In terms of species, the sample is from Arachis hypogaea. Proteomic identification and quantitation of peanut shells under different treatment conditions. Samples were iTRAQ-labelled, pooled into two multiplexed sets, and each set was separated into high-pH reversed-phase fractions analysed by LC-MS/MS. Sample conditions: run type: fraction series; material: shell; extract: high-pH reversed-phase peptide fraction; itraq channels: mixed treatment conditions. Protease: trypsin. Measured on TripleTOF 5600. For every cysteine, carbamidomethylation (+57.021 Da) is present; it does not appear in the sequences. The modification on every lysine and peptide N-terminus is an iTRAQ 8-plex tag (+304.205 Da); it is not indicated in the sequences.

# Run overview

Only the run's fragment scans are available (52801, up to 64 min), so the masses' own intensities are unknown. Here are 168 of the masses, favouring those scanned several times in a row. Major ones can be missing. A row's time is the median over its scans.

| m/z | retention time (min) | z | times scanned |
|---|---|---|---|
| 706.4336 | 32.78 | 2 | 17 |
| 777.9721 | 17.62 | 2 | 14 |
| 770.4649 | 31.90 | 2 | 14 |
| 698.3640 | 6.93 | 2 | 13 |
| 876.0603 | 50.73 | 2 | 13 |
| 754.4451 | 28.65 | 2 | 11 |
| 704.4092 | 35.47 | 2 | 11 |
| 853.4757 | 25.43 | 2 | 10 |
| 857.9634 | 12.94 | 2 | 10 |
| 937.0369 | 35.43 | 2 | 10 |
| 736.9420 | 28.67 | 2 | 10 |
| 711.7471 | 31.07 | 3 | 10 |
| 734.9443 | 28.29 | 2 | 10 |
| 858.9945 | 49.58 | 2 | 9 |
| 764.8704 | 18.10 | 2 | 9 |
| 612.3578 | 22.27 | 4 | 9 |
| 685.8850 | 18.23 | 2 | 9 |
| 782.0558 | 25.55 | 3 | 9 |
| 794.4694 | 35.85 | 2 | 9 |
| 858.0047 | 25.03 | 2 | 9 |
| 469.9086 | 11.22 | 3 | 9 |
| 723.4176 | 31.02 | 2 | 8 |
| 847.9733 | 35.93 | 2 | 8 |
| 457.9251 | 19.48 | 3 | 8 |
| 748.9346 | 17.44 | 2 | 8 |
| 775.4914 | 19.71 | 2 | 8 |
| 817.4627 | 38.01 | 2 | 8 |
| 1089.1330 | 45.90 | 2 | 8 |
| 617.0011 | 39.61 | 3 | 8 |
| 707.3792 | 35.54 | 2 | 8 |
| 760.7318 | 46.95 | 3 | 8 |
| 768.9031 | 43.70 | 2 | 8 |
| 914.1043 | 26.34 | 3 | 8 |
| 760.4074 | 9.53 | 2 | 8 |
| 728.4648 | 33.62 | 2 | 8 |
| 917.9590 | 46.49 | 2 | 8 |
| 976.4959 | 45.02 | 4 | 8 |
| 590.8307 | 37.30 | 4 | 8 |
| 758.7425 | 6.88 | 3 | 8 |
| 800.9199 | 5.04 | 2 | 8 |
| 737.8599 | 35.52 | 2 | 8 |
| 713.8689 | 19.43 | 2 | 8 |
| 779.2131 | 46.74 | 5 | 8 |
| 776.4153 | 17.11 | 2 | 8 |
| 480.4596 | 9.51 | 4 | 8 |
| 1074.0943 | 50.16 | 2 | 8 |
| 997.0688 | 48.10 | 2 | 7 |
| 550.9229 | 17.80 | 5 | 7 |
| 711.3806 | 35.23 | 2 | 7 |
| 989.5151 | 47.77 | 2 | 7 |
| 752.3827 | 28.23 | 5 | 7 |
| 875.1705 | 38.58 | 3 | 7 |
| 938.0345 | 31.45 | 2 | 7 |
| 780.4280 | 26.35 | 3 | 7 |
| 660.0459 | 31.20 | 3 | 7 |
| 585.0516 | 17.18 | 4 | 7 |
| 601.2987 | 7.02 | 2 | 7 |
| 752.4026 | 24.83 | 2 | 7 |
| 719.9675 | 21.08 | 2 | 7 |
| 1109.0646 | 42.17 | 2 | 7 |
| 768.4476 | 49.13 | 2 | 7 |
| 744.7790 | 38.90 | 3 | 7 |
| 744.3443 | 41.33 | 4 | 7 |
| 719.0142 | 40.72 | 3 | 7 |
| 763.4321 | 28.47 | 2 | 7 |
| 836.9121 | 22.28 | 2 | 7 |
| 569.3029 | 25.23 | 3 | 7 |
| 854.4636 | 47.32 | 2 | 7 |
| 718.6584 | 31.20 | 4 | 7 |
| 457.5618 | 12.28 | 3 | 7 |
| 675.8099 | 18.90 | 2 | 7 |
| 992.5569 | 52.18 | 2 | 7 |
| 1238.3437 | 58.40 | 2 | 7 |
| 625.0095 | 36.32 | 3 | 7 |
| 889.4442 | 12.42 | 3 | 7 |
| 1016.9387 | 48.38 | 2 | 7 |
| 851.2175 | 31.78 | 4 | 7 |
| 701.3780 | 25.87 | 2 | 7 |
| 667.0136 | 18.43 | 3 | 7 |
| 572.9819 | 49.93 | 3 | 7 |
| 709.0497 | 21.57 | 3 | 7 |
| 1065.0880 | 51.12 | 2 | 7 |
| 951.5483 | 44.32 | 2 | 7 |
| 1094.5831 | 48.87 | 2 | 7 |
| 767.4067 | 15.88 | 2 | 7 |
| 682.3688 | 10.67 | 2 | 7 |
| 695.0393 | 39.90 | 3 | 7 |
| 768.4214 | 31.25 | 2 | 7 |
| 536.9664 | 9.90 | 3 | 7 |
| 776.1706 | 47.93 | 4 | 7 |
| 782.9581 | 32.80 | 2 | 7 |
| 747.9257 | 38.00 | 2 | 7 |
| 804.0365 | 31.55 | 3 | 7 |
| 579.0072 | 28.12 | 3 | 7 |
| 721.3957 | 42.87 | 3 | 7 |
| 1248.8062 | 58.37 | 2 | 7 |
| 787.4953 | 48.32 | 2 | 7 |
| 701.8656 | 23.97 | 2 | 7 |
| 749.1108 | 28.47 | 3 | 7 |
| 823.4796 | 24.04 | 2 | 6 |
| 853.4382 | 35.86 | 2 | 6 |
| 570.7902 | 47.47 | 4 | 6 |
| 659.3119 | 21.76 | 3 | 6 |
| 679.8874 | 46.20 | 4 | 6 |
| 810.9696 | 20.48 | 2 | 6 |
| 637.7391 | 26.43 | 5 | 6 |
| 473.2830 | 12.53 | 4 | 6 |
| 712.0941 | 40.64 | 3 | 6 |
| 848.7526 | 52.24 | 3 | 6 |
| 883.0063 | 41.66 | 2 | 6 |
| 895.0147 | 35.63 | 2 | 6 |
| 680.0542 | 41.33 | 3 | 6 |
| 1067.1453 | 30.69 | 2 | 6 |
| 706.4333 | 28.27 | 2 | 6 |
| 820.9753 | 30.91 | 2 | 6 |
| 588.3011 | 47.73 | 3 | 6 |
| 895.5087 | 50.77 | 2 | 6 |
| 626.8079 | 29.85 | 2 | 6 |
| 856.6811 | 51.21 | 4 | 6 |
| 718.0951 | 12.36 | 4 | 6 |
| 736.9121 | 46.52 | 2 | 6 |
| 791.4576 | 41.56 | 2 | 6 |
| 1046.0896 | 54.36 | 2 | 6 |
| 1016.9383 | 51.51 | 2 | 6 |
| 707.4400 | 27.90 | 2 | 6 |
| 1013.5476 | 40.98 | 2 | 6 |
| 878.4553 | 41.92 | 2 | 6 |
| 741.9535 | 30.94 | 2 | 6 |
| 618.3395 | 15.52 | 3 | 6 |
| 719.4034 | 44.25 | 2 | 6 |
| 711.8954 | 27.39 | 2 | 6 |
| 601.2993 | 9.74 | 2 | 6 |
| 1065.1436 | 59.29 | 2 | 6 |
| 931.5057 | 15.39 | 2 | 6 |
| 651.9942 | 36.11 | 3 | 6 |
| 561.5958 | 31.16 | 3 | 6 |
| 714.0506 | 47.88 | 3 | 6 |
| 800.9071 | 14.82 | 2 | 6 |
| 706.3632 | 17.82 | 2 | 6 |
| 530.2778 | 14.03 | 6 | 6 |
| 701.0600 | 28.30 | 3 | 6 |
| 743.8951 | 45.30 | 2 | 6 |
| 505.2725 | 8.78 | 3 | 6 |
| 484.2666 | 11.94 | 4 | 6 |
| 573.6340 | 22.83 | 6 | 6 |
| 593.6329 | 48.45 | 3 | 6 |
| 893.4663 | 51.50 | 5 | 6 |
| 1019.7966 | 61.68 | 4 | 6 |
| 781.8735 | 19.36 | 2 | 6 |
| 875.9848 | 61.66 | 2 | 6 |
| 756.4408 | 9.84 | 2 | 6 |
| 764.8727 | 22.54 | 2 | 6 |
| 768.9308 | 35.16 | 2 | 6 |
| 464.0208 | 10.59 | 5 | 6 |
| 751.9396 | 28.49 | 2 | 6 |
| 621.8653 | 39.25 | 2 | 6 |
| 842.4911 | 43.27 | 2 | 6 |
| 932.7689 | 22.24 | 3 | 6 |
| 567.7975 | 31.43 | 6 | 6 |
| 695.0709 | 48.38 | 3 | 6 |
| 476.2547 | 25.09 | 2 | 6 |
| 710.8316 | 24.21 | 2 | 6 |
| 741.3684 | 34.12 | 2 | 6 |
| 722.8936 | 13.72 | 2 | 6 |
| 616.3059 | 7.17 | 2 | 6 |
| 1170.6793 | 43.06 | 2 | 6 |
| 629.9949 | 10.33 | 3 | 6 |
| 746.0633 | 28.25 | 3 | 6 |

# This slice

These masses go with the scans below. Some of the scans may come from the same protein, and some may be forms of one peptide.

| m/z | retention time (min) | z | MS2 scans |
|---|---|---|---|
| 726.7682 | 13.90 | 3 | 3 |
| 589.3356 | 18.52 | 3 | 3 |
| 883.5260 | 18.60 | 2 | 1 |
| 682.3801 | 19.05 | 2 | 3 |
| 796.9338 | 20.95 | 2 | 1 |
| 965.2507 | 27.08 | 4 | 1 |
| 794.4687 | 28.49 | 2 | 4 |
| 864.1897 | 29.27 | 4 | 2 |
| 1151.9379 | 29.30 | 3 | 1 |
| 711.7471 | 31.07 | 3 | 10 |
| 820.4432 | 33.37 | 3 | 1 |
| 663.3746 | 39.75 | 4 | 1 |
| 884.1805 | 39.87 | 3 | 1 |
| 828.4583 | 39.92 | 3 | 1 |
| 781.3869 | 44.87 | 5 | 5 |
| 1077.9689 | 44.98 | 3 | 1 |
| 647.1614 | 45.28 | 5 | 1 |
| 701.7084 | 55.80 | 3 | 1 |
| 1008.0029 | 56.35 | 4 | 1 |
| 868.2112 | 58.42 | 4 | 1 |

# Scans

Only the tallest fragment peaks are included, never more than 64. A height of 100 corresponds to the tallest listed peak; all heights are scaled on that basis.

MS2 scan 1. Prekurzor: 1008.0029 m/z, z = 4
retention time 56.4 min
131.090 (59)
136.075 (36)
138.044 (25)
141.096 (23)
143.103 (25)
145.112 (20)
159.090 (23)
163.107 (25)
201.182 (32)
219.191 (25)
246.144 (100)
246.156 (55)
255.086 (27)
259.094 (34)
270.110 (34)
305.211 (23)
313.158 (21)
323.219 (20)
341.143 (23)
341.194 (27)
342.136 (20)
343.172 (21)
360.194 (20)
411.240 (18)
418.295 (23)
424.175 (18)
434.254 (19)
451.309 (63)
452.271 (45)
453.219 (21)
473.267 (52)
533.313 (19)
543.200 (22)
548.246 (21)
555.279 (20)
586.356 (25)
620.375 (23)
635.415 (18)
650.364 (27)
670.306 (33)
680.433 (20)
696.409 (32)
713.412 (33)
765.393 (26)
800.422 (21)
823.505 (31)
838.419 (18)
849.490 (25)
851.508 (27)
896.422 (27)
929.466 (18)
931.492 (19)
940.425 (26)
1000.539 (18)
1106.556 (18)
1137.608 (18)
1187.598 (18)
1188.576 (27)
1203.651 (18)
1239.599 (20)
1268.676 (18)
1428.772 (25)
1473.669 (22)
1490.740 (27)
Annotated peaks: 246.156 is y(2), 136.075 is imm Y, 650.364 is y(5), 896.422 is y(7), 1490.740 is b(13), 765.393 is y(6), 849.490 is b(6), 305.211 is cleaved tag, 620.375 is b(3), 1473.669 is y(12)
Peptide candidates:
1) FPAAASPGDASDVPDSAALDPSIVAYDDLMDQYLAR | 60%
From: Adenylyl cyclase-associated protein (Ahy_A07g035569, A0A445CE54), if the peptide is right

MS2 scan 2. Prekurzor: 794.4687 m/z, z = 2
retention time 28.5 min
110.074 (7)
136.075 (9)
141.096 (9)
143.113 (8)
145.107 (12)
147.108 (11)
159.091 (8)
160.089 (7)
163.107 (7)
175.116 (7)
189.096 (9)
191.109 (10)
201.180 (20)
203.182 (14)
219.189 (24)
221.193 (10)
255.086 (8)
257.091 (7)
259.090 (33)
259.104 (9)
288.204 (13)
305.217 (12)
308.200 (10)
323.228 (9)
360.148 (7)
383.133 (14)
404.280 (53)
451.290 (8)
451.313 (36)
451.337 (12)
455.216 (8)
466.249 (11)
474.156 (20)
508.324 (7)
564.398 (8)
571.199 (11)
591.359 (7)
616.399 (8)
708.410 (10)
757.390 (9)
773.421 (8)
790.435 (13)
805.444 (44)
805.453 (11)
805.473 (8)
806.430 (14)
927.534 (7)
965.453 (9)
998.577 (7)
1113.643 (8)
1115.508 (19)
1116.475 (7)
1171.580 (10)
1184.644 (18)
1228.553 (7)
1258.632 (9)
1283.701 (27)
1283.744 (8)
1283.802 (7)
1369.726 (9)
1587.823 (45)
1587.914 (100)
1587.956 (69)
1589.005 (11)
Annotated peaks: 404.280 is b(1), 451.313 is y(1), 1184.644 is y(7), 790.435 is b(4), 136.075 is imm Y, 159.091 is imm W, 564.398 is y(2), 927.534 is y(5), 998.577 is y(6)
Peptide candidates:
1) VWAEYALK | 98%
From: MPN domain-containing protein (Ahy_A07g037399, A0A445CIN5)

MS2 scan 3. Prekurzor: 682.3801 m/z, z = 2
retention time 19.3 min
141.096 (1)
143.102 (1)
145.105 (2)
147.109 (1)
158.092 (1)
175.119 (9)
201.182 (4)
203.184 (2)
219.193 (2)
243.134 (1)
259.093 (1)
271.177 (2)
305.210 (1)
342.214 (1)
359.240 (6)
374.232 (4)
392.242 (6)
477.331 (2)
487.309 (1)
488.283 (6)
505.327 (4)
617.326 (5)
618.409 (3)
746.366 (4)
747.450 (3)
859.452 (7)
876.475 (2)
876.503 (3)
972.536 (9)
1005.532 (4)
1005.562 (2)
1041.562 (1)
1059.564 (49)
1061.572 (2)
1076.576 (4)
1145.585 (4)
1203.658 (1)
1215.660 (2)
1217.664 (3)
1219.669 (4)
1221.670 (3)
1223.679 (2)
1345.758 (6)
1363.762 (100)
Annotated peaks: 1363.762 is prec, 175.119 is y(1), 972.536 is y(8), 859.452 is y(7), 392.242 is b(1), 488.283 is y(4), 359.240 is y(3), 617.326 is y(5), 505.327 is b(2), 1005.532 is b(6), 746.366 is y(6), 1076.576 is b(7), 876.503 is b(5), 747.450 is b(4), 618.409 is b(3), 271.177 is y(2)-NH3, 477.331 is a(2), 158.092 is y(1)-NH3, 342.214 is y(3)-NH3, 305.210 is cleaved tag
Peptide candidates:
1) SLLEEEAIR | 99%
From: Catalase (Ahy_A08g037744, A0A445BRP0)

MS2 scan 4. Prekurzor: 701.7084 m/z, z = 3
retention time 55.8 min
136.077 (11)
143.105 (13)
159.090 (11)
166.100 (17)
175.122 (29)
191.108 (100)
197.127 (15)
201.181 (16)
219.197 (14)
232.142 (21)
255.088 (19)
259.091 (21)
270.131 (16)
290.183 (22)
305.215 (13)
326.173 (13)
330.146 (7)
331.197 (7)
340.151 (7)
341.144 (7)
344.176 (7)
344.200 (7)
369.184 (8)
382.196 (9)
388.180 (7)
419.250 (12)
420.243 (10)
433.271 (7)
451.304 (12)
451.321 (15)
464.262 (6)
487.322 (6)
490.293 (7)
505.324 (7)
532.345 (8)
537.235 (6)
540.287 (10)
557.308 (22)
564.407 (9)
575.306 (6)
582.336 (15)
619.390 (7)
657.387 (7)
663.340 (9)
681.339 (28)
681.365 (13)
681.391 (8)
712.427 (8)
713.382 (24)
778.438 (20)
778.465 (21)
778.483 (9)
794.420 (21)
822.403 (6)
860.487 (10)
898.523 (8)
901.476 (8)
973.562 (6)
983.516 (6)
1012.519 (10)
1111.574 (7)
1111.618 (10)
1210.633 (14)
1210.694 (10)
Annotated peaks: 175.122 is y(1), 681.339 is b(3), 778.465 is y(6), 794.420 is b(4), 582.336 is y(4), 1210.633 is y(10), 419.250 is b(1), 663.340 is b(3)-H2O, 681.391 is y(5)
Peptide candidates:
1) NFDLVGNNFPVFFIR | 99%
From: Catalase (Ahy_A08g037744, A0A445BRP0)

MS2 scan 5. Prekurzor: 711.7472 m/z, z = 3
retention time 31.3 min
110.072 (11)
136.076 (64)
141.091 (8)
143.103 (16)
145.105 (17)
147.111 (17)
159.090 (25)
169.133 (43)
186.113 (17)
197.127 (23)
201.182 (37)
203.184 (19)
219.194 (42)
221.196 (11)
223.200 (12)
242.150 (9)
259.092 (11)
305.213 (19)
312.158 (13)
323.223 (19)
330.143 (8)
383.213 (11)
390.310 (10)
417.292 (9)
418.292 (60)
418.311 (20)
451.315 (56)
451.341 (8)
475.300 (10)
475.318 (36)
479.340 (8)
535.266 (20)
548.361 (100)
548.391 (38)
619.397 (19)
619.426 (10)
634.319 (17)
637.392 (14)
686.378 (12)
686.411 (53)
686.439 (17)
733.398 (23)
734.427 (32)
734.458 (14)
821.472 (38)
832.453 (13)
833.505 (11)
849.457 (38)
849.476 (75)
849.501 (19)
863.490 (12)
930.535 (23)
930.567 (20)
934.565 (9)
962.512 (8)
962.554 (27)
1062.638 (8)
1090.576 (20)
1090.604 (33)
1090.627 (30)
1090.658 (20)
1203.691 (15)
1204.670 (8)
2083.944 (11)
Annotated peaks: 548.361 is y(2), 849.476 is b(5), 136.076 is imm Y, 418.292 is b(1), 451.315 is y(1), 686.411 is b(4), 169.133 is internal-PV-CO, 821.472 is y(12)-NH3^2, 475.318 is b(2), 734.427 is y(4), 1090.627 is b(7), 962.554 is b(6), 197.127 is internal-PV, 930.567 is y(6), 305.213 is cleaved tag, 619.397 is y(3), 1203.691 is b(8), 832.453 is b(5)-NH3, 833.505 is y(5), 934.565 is a(6), 242.150 is internal-LQ
Peptide candidates:
1) LGPNYLQIPVN(deam)APK | 70%
2) LGPNYLQLPVN(deam)APK | 30%
Mass alone cannot separate the I and L versions.
From: Catalase (Ahy_A08g037744, A0A445BRP0)

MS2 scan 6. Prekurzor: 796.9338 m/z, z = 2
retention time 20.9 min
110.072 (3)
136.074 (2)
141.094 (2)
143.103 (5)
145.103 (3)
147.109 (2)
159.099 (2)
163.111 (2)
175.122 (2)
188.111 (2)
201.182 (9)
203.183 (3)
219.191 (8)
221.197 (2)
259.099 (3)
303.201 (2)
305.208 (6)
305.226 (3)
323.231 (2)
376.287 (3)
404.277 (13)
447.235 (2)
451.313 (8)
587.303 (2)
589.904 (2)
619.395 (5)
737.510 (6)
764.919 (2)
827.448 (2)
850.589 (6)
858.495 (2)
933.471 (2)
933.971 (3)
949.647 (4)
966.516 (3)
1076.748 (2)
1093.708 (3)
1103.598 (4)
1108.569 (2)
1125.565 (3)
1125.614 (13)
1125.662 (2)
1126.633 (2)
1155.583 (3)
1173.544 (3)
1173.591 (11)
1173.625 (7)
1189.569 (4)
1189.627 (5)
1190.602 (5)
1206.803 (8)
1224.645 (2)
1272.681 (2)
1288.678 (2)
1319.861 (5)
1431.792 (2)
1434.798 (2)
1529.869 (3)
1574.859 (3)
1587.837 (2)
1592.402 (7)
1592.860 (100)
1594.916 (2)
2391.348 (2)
Annotated peaks: 404.277 is b(1), 376.287 is a(1), 447.235 is y(4), 858.495 is y(8), 1272.681 is b(10)-H2O, 175.122 is y(1)
Peptide candidates:
1) VPM(ox)SNALISGQR | 90%
From: Catalase (Ahy_A08g037744, A0A445BRP0)

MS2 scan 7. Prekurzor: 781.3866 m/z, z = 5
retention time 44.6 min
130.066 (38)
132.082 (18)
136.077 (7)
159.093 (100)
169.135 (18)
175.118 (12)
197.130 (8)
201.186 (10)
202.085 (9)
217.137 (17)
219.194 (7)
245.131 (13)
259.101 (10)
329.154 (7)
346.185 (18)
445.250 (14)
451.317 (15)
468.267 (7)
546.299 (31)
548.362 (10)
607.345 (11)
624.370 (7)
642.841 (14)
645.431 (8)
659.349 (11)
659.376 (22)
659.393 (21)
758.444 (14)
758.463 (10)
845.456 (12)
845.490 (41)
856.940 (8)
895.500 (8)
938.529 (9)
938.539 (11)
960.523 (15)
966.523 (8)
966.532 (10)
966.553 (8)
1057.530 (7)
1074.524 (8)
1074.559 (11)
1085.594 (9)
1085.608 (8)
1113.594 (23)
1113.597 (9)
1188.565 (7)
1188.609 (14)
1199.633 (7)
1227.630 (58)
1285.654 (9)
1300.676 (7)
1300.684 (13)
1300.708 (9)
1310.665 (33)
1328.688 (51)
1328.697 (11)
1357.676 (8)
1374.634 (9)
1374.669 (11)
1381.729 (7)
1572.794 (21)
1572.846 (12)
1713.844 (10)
Annotated peaks: 159.093 is imm W, 1227.630 is b(8), 1328.688 is b(9), 845.490 is y(8), 1310.665 is b(9)-H2O, 546.299 is y(5), 659.376 is y(6), 1572.794 is b(11), 169.135 is internal-PV-CO, 346.185 is y(3), 960.523 is y(9), 445.250 is y(4), 1188.609 is y(11), 758.444 is y(7), 175.118 is y(1), 607.345 is b(2)-NH3, 1374.669 is y(12), 1074.559 is y(10), 938.539 is a(6), 966.532 is b(6), 259.101 is internal-NSG, 1113.597 is b(7), 895.500 is b(5), 1085.608 is a(7), 197.130 is internal-PV, 1357.676 is y(12)-NH3, 136.077 is imm Y, 329.154 is y(3)-NH3, 624.370 is b(2), 1057.530 is y(10)-NH3, 468.267 is b(1)
Peptide candidates:
1) YRPSSAFNTPFWTTNSGNPVWNNN(deam)SVLTVGNR | 98%
From: Catalase (Ahy_A08g037744, A0A445BRP0)

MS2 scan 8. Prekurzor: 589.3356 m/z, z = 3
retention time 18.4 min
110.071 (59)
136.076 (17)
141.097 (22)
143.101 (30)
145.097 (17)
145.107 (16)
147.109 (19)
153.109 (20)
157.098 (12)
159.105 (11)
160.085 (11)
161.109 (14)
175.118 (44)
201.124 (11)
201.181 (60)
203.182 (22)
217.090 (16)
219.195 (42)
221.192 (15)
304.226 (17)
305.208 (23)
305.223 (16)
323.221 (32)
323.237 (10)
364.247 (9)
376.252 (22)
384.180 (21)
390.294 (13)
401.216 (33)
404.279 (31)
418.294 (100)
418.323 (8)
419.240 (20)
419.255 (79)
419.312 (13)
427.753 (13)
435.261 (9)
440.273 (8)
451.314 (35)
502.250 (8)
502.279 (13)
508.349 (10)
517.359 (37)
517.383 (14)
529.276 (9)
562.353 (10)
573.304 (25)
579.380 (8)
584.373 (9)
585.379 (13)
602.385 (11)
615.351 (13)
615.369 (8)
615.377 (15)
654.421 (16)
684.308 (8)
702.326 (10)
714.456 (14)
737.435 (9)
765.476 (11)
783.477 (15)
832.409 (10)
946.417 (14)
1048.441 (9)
Annotated peaks: 110.071 is imm H, 517.359 is b(2), 451.314 is y(1), 404.279 is b(1), 654.421 is b(3), 783.477 is b(4), 427.753 is b(5)^2, 765.476 is y(4), 562.353 is y(2)-NH3, 579.380 is y(2)
Peptide candidates:
1) VLHEAFSVQK | 99%
From: Adenylyl cyclase-associated protein (Ahy_A07g035569, A0A445CE54)

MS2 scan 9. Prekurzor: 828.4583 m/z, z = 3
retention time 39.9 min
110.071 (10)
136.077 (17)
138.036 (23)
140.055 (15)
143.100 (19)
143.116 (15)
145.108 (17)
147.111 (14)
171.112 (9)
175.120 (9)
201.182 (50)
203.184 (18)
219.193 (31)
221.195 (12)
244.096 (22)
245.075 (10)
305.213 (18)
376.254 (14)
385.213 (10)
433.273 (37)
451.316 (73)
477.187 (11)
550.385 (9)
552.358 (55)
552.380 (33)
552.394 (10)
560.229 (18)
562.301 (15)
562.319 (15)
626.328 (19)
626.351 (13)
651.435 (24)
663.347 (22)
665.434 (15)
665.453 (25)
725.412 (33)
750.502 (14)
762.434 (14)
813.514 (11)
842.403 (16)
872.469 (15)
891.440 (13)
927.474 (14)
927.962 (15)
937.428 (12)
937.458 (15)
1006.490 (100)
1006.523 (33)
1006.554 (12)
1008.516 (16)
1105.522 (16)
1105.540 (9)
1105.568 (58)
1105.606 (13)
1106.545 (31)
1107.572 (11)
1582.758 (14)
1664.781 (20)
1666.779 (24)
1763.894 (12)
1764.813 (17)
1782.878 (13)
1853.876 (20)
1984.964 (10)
Annotated peaks: 451.316 is y(1), 725.412 is b(4), 651.435 is y(3), 305.213 is cleaved tag, 136.077 is imm Y, 872.469 is b(5), 750.502 is y(4), 376.254 is b(1), 626.351 is b(3), 550.385 is y(2)
Peptide candidates:
1) ASYVFYDENLNLVTVK | 99%
From: Tyrosinase copper-binding domain-containing protein (Ahy_A03g010959, A0A445DP80)

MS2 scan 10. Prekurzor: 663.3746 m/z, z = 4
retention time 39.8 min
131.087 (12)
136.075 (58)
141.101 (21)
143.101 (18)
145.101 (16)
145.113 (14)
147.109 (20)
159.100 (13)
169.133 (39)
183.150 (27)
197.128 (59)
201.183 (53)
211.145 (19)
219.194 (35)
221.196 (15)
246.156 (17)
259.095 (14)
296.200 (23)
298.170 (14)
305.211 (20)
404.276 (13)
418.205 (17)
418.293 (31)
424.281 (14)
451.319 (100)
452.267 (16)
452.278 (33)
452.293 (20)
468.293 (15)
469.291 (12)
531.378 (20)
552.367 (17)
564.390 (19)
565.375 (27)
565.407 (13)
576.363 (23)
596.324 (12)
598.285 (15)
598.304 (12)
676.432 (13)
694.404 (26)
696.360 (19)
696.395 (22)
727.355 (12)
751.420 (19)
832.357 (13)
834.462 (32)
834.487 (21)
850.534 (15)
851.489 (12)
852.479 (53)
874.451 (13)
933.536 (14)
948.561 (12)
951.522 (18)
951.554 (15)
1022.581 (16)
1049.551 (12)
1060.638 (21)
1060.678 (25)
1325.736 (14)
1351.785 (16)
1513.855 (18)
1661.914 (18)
Annotated peaks: 451.319 is y(1), 852.479 is b(5), 452.278 is b(1), 834.462 is b(5)-H2O, 565.375 is b(2), 694.404 is b(3), 1060.678 is y(7), 296.200 is internal-PVV, 305.211 is cleaved tag, 751.420 is b(4), 1022.581 is b(7), 850.534 is y(5), 951.554 is b(6), 933.536 is b(6)-H2O, 424.281 is a(1)
Peptide candidates:
1) FIEGTVADSAPVVPISAQLK | 99%
From: protein-synthesizing GTPase (Ahy_A05g025646, A0A445D960)

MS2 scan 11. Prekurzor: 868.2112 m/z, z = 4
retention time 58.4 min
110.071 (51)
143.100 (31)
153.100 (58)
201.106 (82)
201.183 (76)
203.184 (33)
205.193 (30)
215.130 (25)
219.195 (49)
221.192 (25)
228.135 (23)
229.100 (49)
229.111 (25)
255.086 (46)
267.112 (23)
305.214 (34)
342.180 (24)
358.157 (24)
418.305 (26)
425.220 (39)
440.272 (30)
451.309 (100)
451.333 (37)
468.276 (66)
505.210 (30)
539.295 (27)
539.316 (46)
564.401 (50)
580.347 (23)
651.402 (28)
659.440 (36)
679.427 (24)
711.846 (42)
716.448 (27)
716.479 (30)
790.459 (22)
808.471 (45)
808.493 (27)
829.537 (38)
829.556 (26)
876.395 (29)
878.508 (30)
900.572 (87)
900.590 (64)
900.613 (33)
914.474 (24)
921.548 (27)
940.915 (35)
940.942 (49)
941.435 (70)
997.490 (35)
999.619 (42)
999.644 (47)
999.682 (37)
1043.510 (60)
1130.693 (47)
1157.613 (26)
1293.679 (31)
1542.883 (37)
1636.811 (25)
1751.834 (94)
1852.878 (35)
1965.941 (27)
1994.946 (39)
Annotated peaks: 1751.834 is b(12), 941.435 is b(13)^2 13C, 468.276 is b(1), 1043.510 is b(6), 110.071 is imm H, 564.401 is y(2), 940.942 is b(13)^2, 539.316 is b(2), 808.471 is y(4), 711.846 is b(9)^2, 997.490 is b(14)^2, 305.214 is cleaved tag, 1293.679 is b(8), 505.210 is internal-PMFE, 921.548 is y(5), 1157.613 is y(17)^2, 1636.811 is b(11), 679.427 is y(3), 914.474 is b(5), 790.459 is y(4)-H2O
Peptide candidates:
1) YAPMFEIHEVDDELLPMLTLEDLK | 99%
From: SAM domain-containing protein (Ahy_Scaffold8g108534, A0A444WNF1)

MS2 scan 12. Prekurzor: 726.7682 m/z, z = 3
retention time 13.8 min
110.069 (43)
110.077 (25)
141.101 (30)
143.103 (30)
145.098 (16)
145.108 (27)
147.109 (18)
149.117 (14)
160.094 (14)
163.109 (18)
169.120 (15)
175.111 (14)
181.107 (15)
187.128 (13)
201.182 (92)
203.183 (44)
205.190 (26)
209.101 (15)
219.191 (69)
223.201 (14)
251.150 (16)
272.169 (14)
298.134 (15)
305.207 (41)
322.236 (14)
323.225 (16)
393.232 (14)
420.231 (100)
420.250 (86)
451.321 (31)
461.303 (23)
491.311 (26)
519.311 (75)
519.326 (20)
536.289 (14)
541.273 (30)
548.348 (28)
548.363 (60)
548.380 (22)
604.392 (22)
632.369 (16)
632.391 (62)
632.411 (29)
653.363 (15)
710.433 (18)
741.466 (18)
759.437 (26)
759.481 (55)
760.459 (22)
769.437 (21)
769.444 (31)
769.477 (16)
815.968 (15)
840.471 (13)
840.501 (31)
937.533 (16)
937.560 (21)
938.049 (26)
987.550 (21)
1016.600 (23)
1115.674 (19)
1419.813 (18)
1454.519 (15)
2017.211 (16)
Annotated peaks: 519.311 is b(2), 632.391 is b(3), 548.363 is y(2), 759.481 is y(4), 110.069 is imm H, 769.444 is b(4), 840.501 is b(5), 451.321 is y(1), 491.311 is a(2), 604.392 is a(3), 987.550 is b(6), 710.433 is b(7)^2, 815.968 is b(9)^2
Peptide candidates:
1) DVIHAFKPNPK | 99%
From: Catalase (Ahy_A08g037744, A0A445BRP0)

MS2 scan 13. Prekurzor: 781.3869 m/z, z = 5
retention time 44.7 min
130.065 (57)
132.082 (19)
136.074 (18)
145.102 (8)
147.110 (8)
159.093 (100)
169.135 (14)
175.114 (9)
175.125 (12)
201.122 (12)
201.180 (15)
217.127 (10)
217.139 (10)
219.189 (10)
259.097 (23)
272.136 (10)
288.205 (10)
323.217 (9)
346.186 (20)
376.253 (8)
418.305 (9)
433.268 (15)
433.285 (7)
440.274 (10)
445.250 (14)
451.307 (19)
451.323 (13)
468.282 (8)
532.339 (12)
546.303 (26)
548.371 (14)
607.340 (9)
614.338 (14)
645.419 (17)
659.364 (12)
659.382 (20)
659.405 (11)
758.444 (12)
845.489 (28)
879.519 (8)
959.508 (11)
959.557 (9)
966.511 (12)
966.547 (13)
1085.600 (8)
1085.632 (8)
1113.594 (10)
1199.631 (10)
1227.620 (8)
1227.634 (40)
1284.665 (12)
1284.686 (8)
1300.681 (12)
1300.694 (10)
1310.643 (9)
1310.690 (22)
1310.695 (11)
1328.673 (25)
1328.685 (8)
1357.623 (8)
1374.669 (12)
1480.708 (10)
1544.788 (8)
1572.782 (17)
Annotated peaks: 159.093 is imm W, 1227.634 is b(8), 845.489 is y(8), 546.303 is y(5), 1310.690 is b(9)-H2O, 659.382 is y(6), 346.186 is y(3), 136.074 is imm Y, 1572.782 is b(11), 445.250 is y(4), 966.547 is b(6), 201.122 is internal-TV, 758.444 is y(7), 1374.669 is y(12), 959.508 is y(9), 1300.694 is a(9), 272.136 is y(2)-NH3, 440.274 is a(1), 1113.594 is b(7), 607.340 is b(2)-NH3, 1328.685 is b(9), 1357.623 is y(12)-NH3, 468.282 is b(1), 1085.600 is a(7)
Peptide candidates:
1) YRPSSAFNTPFWTTNSGNPVWNN(deam)NSVLTVGNR | 40%
2) YRPSSAFNTPFWTTNSGNPVWNNN(deam)SVLTVGNR | 20%
3) YRPSSAFNTPFWTTNSGNPVWN(deam)NNSVLTVGNR | 20%
Too few site-determining ions to place the modification firmly.
From: Catalase (Ahy_A08g037744, A0A445BRP0), if the peptide is right

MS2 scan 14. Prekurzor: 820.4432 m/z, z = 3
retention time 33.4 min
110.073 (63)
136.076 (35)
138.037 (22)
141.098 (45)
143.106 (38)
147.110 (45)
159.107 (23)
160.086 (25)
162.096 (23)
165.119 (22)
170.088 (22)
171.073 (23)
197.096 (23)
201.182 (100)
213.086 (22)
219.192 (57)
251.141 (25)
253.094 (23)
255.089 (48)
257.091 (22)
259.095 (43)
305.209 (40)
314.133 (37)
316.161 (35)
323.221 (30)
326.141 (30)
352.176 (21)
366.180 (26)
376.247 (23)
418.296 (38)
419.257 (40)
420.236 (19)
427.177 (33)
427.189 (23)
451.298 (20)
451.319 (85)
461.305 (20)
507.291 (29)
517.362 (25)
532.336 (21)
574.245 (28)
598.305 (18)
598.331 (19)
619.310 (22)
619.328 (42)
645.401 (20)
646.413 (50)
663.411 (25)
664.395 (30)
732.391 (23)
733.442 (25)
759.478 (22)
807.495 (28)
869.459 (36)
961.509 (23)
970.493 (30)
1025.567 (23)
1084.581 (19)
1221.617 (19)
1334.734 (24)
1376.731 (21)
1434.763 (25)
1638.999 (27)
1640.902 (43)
Annotated peaks: 110.073 is imm H, 646.413 is b(3), 619.328 is y(5), 305.209 is cleaved tag, 418.296 is b(1), 869.459 is y(7), 970.493 is y(8), 517.362 is b(2), 1434.763 is y(12), 732.391 is y(6), 1025.567 is b(6), 759.478 is b(4), 1376.731 is b(9)
Peptide candidates:
1) LVELHEVHDLTHLPFAER | 99%
From: ACT domain-containing protein (Ahy_A03g010705, A0A445DN93)

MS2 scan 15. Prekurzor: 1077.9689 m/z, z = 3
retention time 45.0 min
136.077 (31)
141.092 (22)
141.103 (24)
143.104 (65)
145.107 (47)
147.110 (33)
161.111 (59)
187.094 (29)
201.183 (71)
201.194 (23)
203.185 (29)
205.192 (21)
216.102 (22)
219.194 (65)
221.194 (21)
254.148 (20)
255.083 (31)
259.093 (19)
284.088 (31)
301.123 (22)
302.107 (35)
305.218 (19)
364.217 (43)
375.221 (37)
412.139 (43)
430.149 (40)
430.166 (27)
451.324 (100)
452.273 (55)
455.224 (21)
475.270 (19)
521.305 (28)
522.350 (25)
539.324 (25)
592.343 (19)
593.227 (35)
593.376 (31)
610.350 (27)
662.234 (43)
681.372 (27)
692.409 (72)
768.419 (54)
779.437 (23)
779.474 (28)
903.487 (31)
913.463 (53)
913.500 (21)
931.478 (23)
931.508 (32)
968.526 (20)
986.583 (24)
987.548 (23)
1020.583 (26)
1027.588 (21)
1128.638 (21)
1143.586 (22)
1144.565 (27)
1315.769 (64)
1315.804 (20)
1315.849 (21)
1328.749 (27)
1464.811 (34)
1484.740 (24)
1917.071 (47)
Annotated peaks: 451.324 is y(1), 452.273 is b(1), 768.419 is b(5), 913.463 is b(6)-H2O, 1917.071 is b(12), 136.077 is imm Y, 903.487 is a(6), 521.305 is b(2)-H2O, 610.350 is b(3), 1020.583 is y(7), 522.350 is y(2), 986.583 is internal-PDLEVK, 1484.740 is b(11), 931.478 is b(6), 1315.804 is y(10), 592.343 is b(3)-H2O
Peptide candidates:
1) FSAASYPDLEVKPVVNALEAAK | 90%
From: ACT domain-containing protein (Ahy_A03g010705, A0A445DN93)

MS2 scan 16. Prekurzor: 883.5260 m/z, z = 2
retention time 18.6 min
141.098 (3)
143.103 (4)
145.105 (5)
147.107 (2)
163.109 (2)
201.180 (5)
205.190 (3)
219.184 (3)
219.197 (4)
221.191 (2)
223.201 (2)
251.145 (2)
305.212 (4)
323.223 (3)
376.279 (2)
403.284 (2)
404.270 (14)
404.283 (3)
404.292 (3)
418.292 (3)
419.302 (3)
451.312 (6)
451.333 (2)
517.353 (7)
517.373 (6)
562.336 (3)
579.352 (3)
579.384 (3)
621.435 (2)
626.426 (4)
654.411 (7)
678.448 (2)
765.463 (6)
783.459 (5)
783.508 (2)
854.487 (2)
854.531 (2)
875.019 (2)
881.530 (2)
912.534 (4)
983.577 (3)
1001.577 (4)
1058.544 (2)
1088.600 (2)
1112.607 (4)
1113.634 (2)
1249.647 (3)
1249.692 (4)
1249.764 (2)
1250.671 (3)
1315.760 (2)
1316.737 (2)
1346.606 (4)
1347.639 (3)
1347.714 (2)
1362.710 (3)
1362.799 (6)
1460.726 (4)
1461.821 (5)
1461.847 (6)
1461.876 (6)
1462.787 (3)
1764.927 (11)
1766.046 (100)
The same neutral mass as scan 8, in a different charge state and at about the same time. Recurring here: that scan's b(1), b(3), b(4), y(1), y(2) and y(4).
Annotated peaks: 654.411 is b(3), 517.373 is b(2), 765.463 is y(4), 451.312 is y(1), 783.459 is b(4), 305.212 is cleaved tag, 626.426 is a(3), 1001.577 is b(6), 912.534 is y(5), 1249.692 is y(8), 1112.607 is y(7), 404.283 is b(1), 579.384 is y(2), 562.336 is y(2)-NH3, 983.577 is y(6), 854.487 is b(5), 376.279 is a(1), 875.019 is prec-NH3^2, 1088.600 is b(7), 678.448 is y(3)
Peptide candidates:
1) VLHEAFSVQK | 99%
From: Adenylyl cyclase-associated protein (Ahy_A07g035569, A0A445CE54)

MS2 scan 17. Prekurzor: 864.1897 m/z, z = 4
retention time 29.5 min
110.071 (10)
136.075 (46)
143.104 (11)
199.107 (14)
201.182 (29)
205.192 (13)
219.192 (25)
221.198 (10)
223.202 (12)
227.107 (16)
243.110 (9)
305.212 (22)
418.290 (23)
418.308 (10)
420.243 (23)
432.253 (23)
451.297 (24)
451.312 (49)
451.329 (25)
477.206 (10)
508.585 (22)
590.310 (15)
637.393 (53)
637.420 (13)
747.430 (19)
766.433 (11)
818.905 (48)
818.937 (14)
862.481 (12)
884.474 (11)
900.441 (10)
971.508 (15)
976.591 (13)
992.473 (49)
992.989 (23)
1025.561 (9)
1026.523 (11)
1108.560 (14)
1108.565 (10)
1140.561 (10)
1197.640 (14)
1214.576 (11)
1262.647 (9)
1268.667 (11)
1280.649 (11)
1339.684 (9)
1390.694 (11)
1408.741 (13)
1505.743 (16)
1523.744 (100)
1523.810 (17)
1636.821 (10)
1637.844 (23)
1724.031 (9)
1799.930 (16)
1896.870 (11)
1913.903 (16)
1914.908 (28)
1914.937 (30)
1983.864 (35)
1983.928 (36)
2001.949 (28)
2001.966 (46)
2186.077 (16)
Annotated peaks: 1523.744 is b(12), 637.393 is y(2), 451.312 is y(1), 992.473 is b(16)-H2O^2, 818.905 is b(13)^2, 136.075 is imm Y, 1983.928 is b(16)-H2O, 1914.937 is b(15), 2001.949 is b(16), 432.253 is y(4)^2, 1637.844 is y(12)-NH3, 418.290 is b(1), 508.585 is b(12)^3, 305.212 is cleaved tag, 747.430 is b(5), 1799.930 is b(14), 1505.743 is b(12)-H2O, 2186.077 is b(18), 590.310 is b(9)^2, 971.508 is b(7), 1197.640 is y(7), 1408.741 is b(11), 1390.694 is b(11)-H2O, 1268.667 is y(8), 884.474 is b(6), 1280.649 is b(10), 1896.870 is b(15)-H2O, 766.433 is y(3), 1214.576 is b(21)^2, 1108.565 is b(8), 110.071 is imm H, 1636.821 is b(13), 900.441 is b(14)^2, 1262.647 is b(10)-H2O, 1339.684 is y(9)
Peptide candidates:
1) IGGTNHSHATQDLYDSIAAGNYPEWK | 99%
From: Catalase (Ahy_A08g037744, A0A445BRP0)

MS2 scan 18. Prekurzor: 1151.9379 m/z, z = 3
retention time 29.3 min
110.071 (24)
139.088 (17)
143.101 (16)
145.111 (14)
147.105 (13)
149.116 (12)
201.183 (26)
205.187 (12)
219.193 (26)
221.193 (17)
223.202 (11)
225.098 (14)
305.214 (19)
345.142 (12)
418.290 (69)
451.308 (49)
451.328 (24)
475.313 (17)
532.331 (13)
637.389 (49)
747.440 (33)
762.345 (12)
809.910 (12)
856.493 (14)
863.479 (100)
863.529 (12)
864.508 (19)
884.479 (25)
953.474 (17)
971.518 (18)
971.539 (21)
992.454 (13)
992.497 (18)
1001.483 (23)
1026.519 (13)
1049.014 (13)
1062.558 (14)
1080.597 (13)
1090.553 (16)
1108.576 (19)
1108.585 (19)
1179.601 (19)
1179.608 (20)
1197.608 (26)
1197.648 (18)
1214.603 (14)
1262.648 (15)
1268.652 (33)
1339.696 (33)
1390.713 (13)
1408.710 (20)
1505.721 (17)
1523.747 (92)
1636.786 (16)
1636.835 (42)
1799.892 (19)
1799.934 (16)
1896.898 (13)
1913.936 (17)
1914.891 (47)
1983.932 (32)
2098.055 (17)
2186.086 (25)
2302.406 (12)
The same neutral mass as scan 17, in a different charge state and at about the same time. The peaks in common include that scan's b(12), b(13), b(14), b(18), b(21)^2, y(2), y(8) and y(9).
Annotated peaks: 863.479 is y(4), 1523.747 is b(12), 418.290 is b(1), 637.389 is y(2), 1914.891 is b(15), 1636.835 is b(13), 1268.652 is y(8), 747.440 is b(5), 1339.696 is y(9), 1983.932 is b(16)-H2O, 1197.608 is y(7), 884.479 is b(6), 2186.086 is b(18), 110.071 is imm H, 1001.483 is b(16)^2, 1179.608 is b(9), 1408.710 is b(11), 1799.892 is b(14), 1108.576 is b(8), 305.214 is cleaved tag, 992.497 is b(16)-H2O^2, 971.518 is b(7), 1505.721 is b(12)-H2O, 2098.055 is b(17)-NH3, 1913.936 is y(14)-NH3, 475.313 is b(2), 1090.553 is b(8)-H2O, 1262.648 is b(10)-H2O, 1214.603 is b(21)^2, 225.098 is internal-HS, 856.493 is a(6), 1390.713 is b(11)-H2O, 1896.898 is b(15)-H2O, 1049.014 is b(17)-H2O^2, 532.331 is b(3), 345.142 is internal-TQD, 809.910 is b(13)-H2O^2
Peptide candidates:
1) IGGTNHSHATQDLYDSIAAGNYPEWK | 99%
From: Catalase (Ahy_A08g037744, A0A445BRP0)

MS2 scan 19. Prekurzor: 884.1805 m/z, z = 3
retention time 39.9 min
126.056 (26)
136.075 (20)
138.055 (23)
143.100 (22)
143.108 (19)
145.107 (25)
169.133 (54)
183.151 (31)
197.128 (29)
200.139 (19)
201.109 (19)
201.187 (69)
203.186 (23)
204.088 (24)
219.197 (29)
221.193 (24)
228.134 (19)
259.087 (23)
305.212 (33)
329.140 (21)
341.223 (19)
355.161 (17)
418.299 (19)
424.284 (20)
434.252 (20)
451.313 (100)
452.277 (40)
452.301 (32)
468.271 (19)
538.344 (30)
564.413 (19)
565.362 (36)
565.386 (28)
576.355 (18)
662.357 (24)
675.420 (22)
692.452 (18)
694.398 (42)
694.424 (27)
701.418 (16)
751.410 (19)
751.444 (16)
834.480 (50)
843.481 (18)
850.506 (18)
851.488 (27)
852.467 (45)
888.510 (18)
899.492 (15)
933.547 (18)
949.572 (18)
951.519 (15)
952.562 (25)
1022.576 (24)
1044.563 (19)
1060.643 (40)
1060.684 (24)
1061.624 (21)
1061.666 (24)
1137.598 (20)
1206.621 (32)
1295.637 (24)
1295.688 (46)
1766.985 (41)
Same neutral mass as scan 10, at another charge and at about the same time. Shared peaks include that scan's b(1), b(2), b(3), b(5), b(7), y(1) and y(7).
Annotated peaks: 451.313 is y(1), 834.480 is b(5)-H2O, 1295.688 is b(10), 852.467 is b(5), 694.398 is b(3), 452.277 is b(1), 565.362 is b(2), 305.212 is cleaved tag, 1206.621 is b(9)-H2O, 1060.684 is y(7), 1022.576 is b(7), 675.420 is y(3)-NH3, 1137.598 is b(8), 424.284 is a(1), 564.413 is y(2), 692.452 is y(3), 933.547 is b(6)-H2O, 850.506 is y(14)^2, 751.444 is b(4)
Peptide candidates:
1) FIEGTVADSAPVVPISAQLK | 99%
From: protein-synthesizing GTPase (Ahy_A05g025646, A0A445D960)

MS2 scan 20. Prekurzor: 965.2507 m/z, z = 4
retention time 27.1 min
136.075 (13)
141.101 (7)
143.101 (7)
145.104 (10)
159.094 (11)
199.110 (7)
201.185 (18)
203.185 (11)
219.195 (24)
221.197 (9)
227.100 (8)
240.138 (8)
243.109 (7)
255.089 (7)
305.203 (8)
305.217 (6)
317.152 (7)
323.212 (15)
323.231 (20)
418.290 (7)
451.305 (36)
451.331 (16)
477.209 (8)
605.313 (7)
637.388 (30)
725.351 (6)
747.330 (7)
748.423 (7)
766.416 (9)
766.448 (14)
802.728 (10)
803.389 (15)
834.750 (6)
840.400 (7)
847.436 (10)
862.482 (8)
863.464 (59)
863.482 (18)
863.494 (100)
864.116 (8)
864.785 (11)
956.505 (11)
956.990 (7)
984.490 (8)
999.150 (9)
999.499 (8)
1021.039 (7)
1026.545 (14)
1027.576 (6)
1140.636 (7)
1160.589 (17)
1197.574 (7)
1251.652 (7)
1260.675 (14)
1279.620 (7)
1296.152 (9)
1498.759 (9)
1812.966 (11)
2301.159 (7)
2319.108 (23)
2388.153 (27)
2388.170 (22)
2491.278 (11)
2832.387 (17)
Annotated peaks: 863.494 is y(4), 451.305 is y(1), 637.388 is y(2), 2388.170 is b(17)-H2O, 2832.387 is b(22), 1026.545 is y(5), 766.448 is y(3), 136.075 is imm Y, 159.094 is imm W, 1812.966 is b(12), 802.728 is b(17)^3, 999.150 is b(23)^3, 864.116 is b(19)^3, 2301.159 is b(16)-H2O, 1251.652 is y(8)-NH3, 1021.039 is b(14)^2, 748.423 is y(3)-H2O, 956.990 is y(14)-H2O^2
Peptide candidates:
1) KVGGSNHSHATQDLYDSIAAGNYPEWK | 90%
From: a variant or close relative of Catalase (Ahy_A08g037744, A0A445BRP0)

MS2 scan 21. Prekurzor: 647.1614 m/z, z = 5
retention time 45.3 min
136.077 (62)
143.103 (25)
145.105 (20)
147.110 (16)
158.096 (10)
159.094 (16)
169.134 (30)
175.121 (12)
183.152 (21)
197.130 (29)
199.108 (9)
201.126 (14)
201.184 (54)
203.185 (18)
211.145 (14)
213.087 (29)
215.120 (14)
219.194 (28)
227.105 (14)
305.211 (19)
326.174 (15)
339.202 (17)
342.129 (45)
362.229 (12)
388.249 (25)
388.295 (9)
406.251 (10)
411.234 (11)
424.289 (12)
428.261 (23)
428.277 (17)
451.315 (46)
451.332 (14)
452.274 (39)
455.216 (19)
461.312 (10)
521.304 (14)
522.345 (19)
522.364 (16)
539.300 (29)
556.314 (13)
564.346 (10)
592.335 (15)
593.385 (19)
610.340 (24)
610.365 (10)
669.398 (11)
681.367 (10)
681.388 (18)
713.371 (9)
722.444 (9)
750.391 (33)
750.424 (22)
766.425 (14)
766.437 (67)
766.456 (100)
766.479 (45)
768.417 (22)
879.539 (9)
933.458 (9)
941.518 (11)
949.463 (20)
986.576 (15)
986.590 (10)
Same neutral mass as scan 15, at another charge and at about the same time. The peaks in common include scan 15's b(1), b(3), b(5) and y(1).
Annotated peaks: 136.077 is imm Y, 451.315 is y(1), 452.274 is b(1), 539.300 is b(2), 610.340 is b(3), 750.424 is b(5)-H2O, 768.417 is b(5), 593.385 is y(3), 305.211 is cleaved tag, 681.388 is b(4), 522.364 is y(2), 986.576 is internal-PDLEVK, 592.335 is b(3)-H2O, 521.304 is b(2)-H2O, 424.289 is a(1), 722.444 is y(4)
Peptide candidates:
1) FSAASYPDLEVKPVVNALEAAK | 90%
From: ACT domain-containing protein (Ahy_A03g010705, A0A445DN93)

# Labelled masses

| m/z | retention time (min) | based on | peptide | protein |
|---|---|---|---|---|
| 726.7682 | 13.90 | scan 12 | DVIHAFKPNPK | Catalase (A0A445BRP0) |
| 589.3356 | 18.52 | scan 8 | VLHEAFSVQK | Adenylyl cyclase-associated protein (A0A445CE54) |
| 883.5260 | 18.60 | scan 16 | VLHEAFSVQK | Adenylyl cyclase-associated protein (A0A445CE54) |
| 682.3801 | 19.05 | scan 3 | SLLEEEAIR | Catalase (A0A445BRP0) |
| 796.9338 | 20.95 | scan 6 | VPM(ox)SNALISGQR | Catalase (A0A445BRP0) |
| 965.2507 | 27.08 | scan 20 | KVGGSNHSHATQDLYDSIAAGNYPEWK | a variant or close relative of Catalase (A0A445BRP0) |
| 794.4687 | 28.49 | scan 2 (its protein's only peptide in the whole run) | VWAEYALK | MPN domain-containing protein (A0A445CIN5) (rests on one peptide) |
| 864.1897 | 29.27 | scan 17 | IGGTNHSHATQDLYDSIAAGNYPEWK | Catalase (A0A445BRP0) |
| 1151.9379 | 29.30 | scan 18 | IGGTNHSHATQDLYDSIAAGNYPEWK | Catalase (A0A445BRP0) |
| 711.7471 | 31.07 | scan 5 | LGPNYLQIPVN(deam)APK (I or L uncertain) | Catalase (A0A445BRP0) |
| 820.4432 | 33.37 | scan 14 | LVELHEVHDLTHLPFAER | ACT domain-containing protein (A0A445DN93) |
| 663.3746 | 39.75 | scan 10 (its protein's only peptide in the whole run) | FIEGTVADSAPVVPISAQLK | protein-synthesizing GTPase (A0A445D960) (rests on one peptide) |
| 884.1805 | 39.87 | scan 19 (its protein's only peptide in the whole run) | FIEGTVADSAPVVPISAQLK | protein-synthesizing GTPase (A0A445D960) (rests on one peptide) |
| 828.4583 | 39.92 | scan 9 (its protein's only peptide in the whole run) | ASYVFYDENLNLVTVK | Tyrosinase copper-binding domain-containing protein (A0A445DP80) (rests on one peptide) |
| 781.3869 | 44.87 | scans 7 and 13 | YRPSSAFNTPFWTTNSGNPVWNNN(deam)SVLTVGNR | Catalase (A0A445BRP0) |
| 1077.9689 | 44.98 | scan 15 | FSAASYPDLEVKPVVNALEAAK | ACT domain-containing protein (A0A445DN93) |
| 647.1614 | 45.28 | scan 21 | FSAASYPDLEVKPVVNALEAAK | ACT domain-containing protein (A0A445DN93) |
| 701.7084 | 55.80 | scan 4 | NFDLVGNNFPVFFIR | Catalase (A0A445BRP0) |
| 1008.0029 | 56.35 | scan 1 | FPAAASPGDASDVPDSAALDPSIVAYDDLMDQYLAR (uncertain) | Adenylyl cyclase-associated protein (A0A445CE54), if the peptide is right |
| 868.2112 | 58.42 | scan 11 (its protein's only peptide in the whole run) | YAPMFEIHEVDDELLPMLTLEDLK | SAM domain-containing protein (A0A444WNF1) (rests on one peptide) |

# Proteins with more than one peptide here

- Scans 3, 4, 5, 6, 7, 12, 17, 18 and 20: 8 peptides of Catalase (Ahy_A08g037744, A0A445BRP0) or of its close relatives. Scan 13 may belong here too.
- Scans 14, 15 and 21: 2 peptides of ACT domain-containing protein (Ahy_A03g010705, A0A445DN93). These scans cover residues 263-284 and 397-414 of its 502 residues.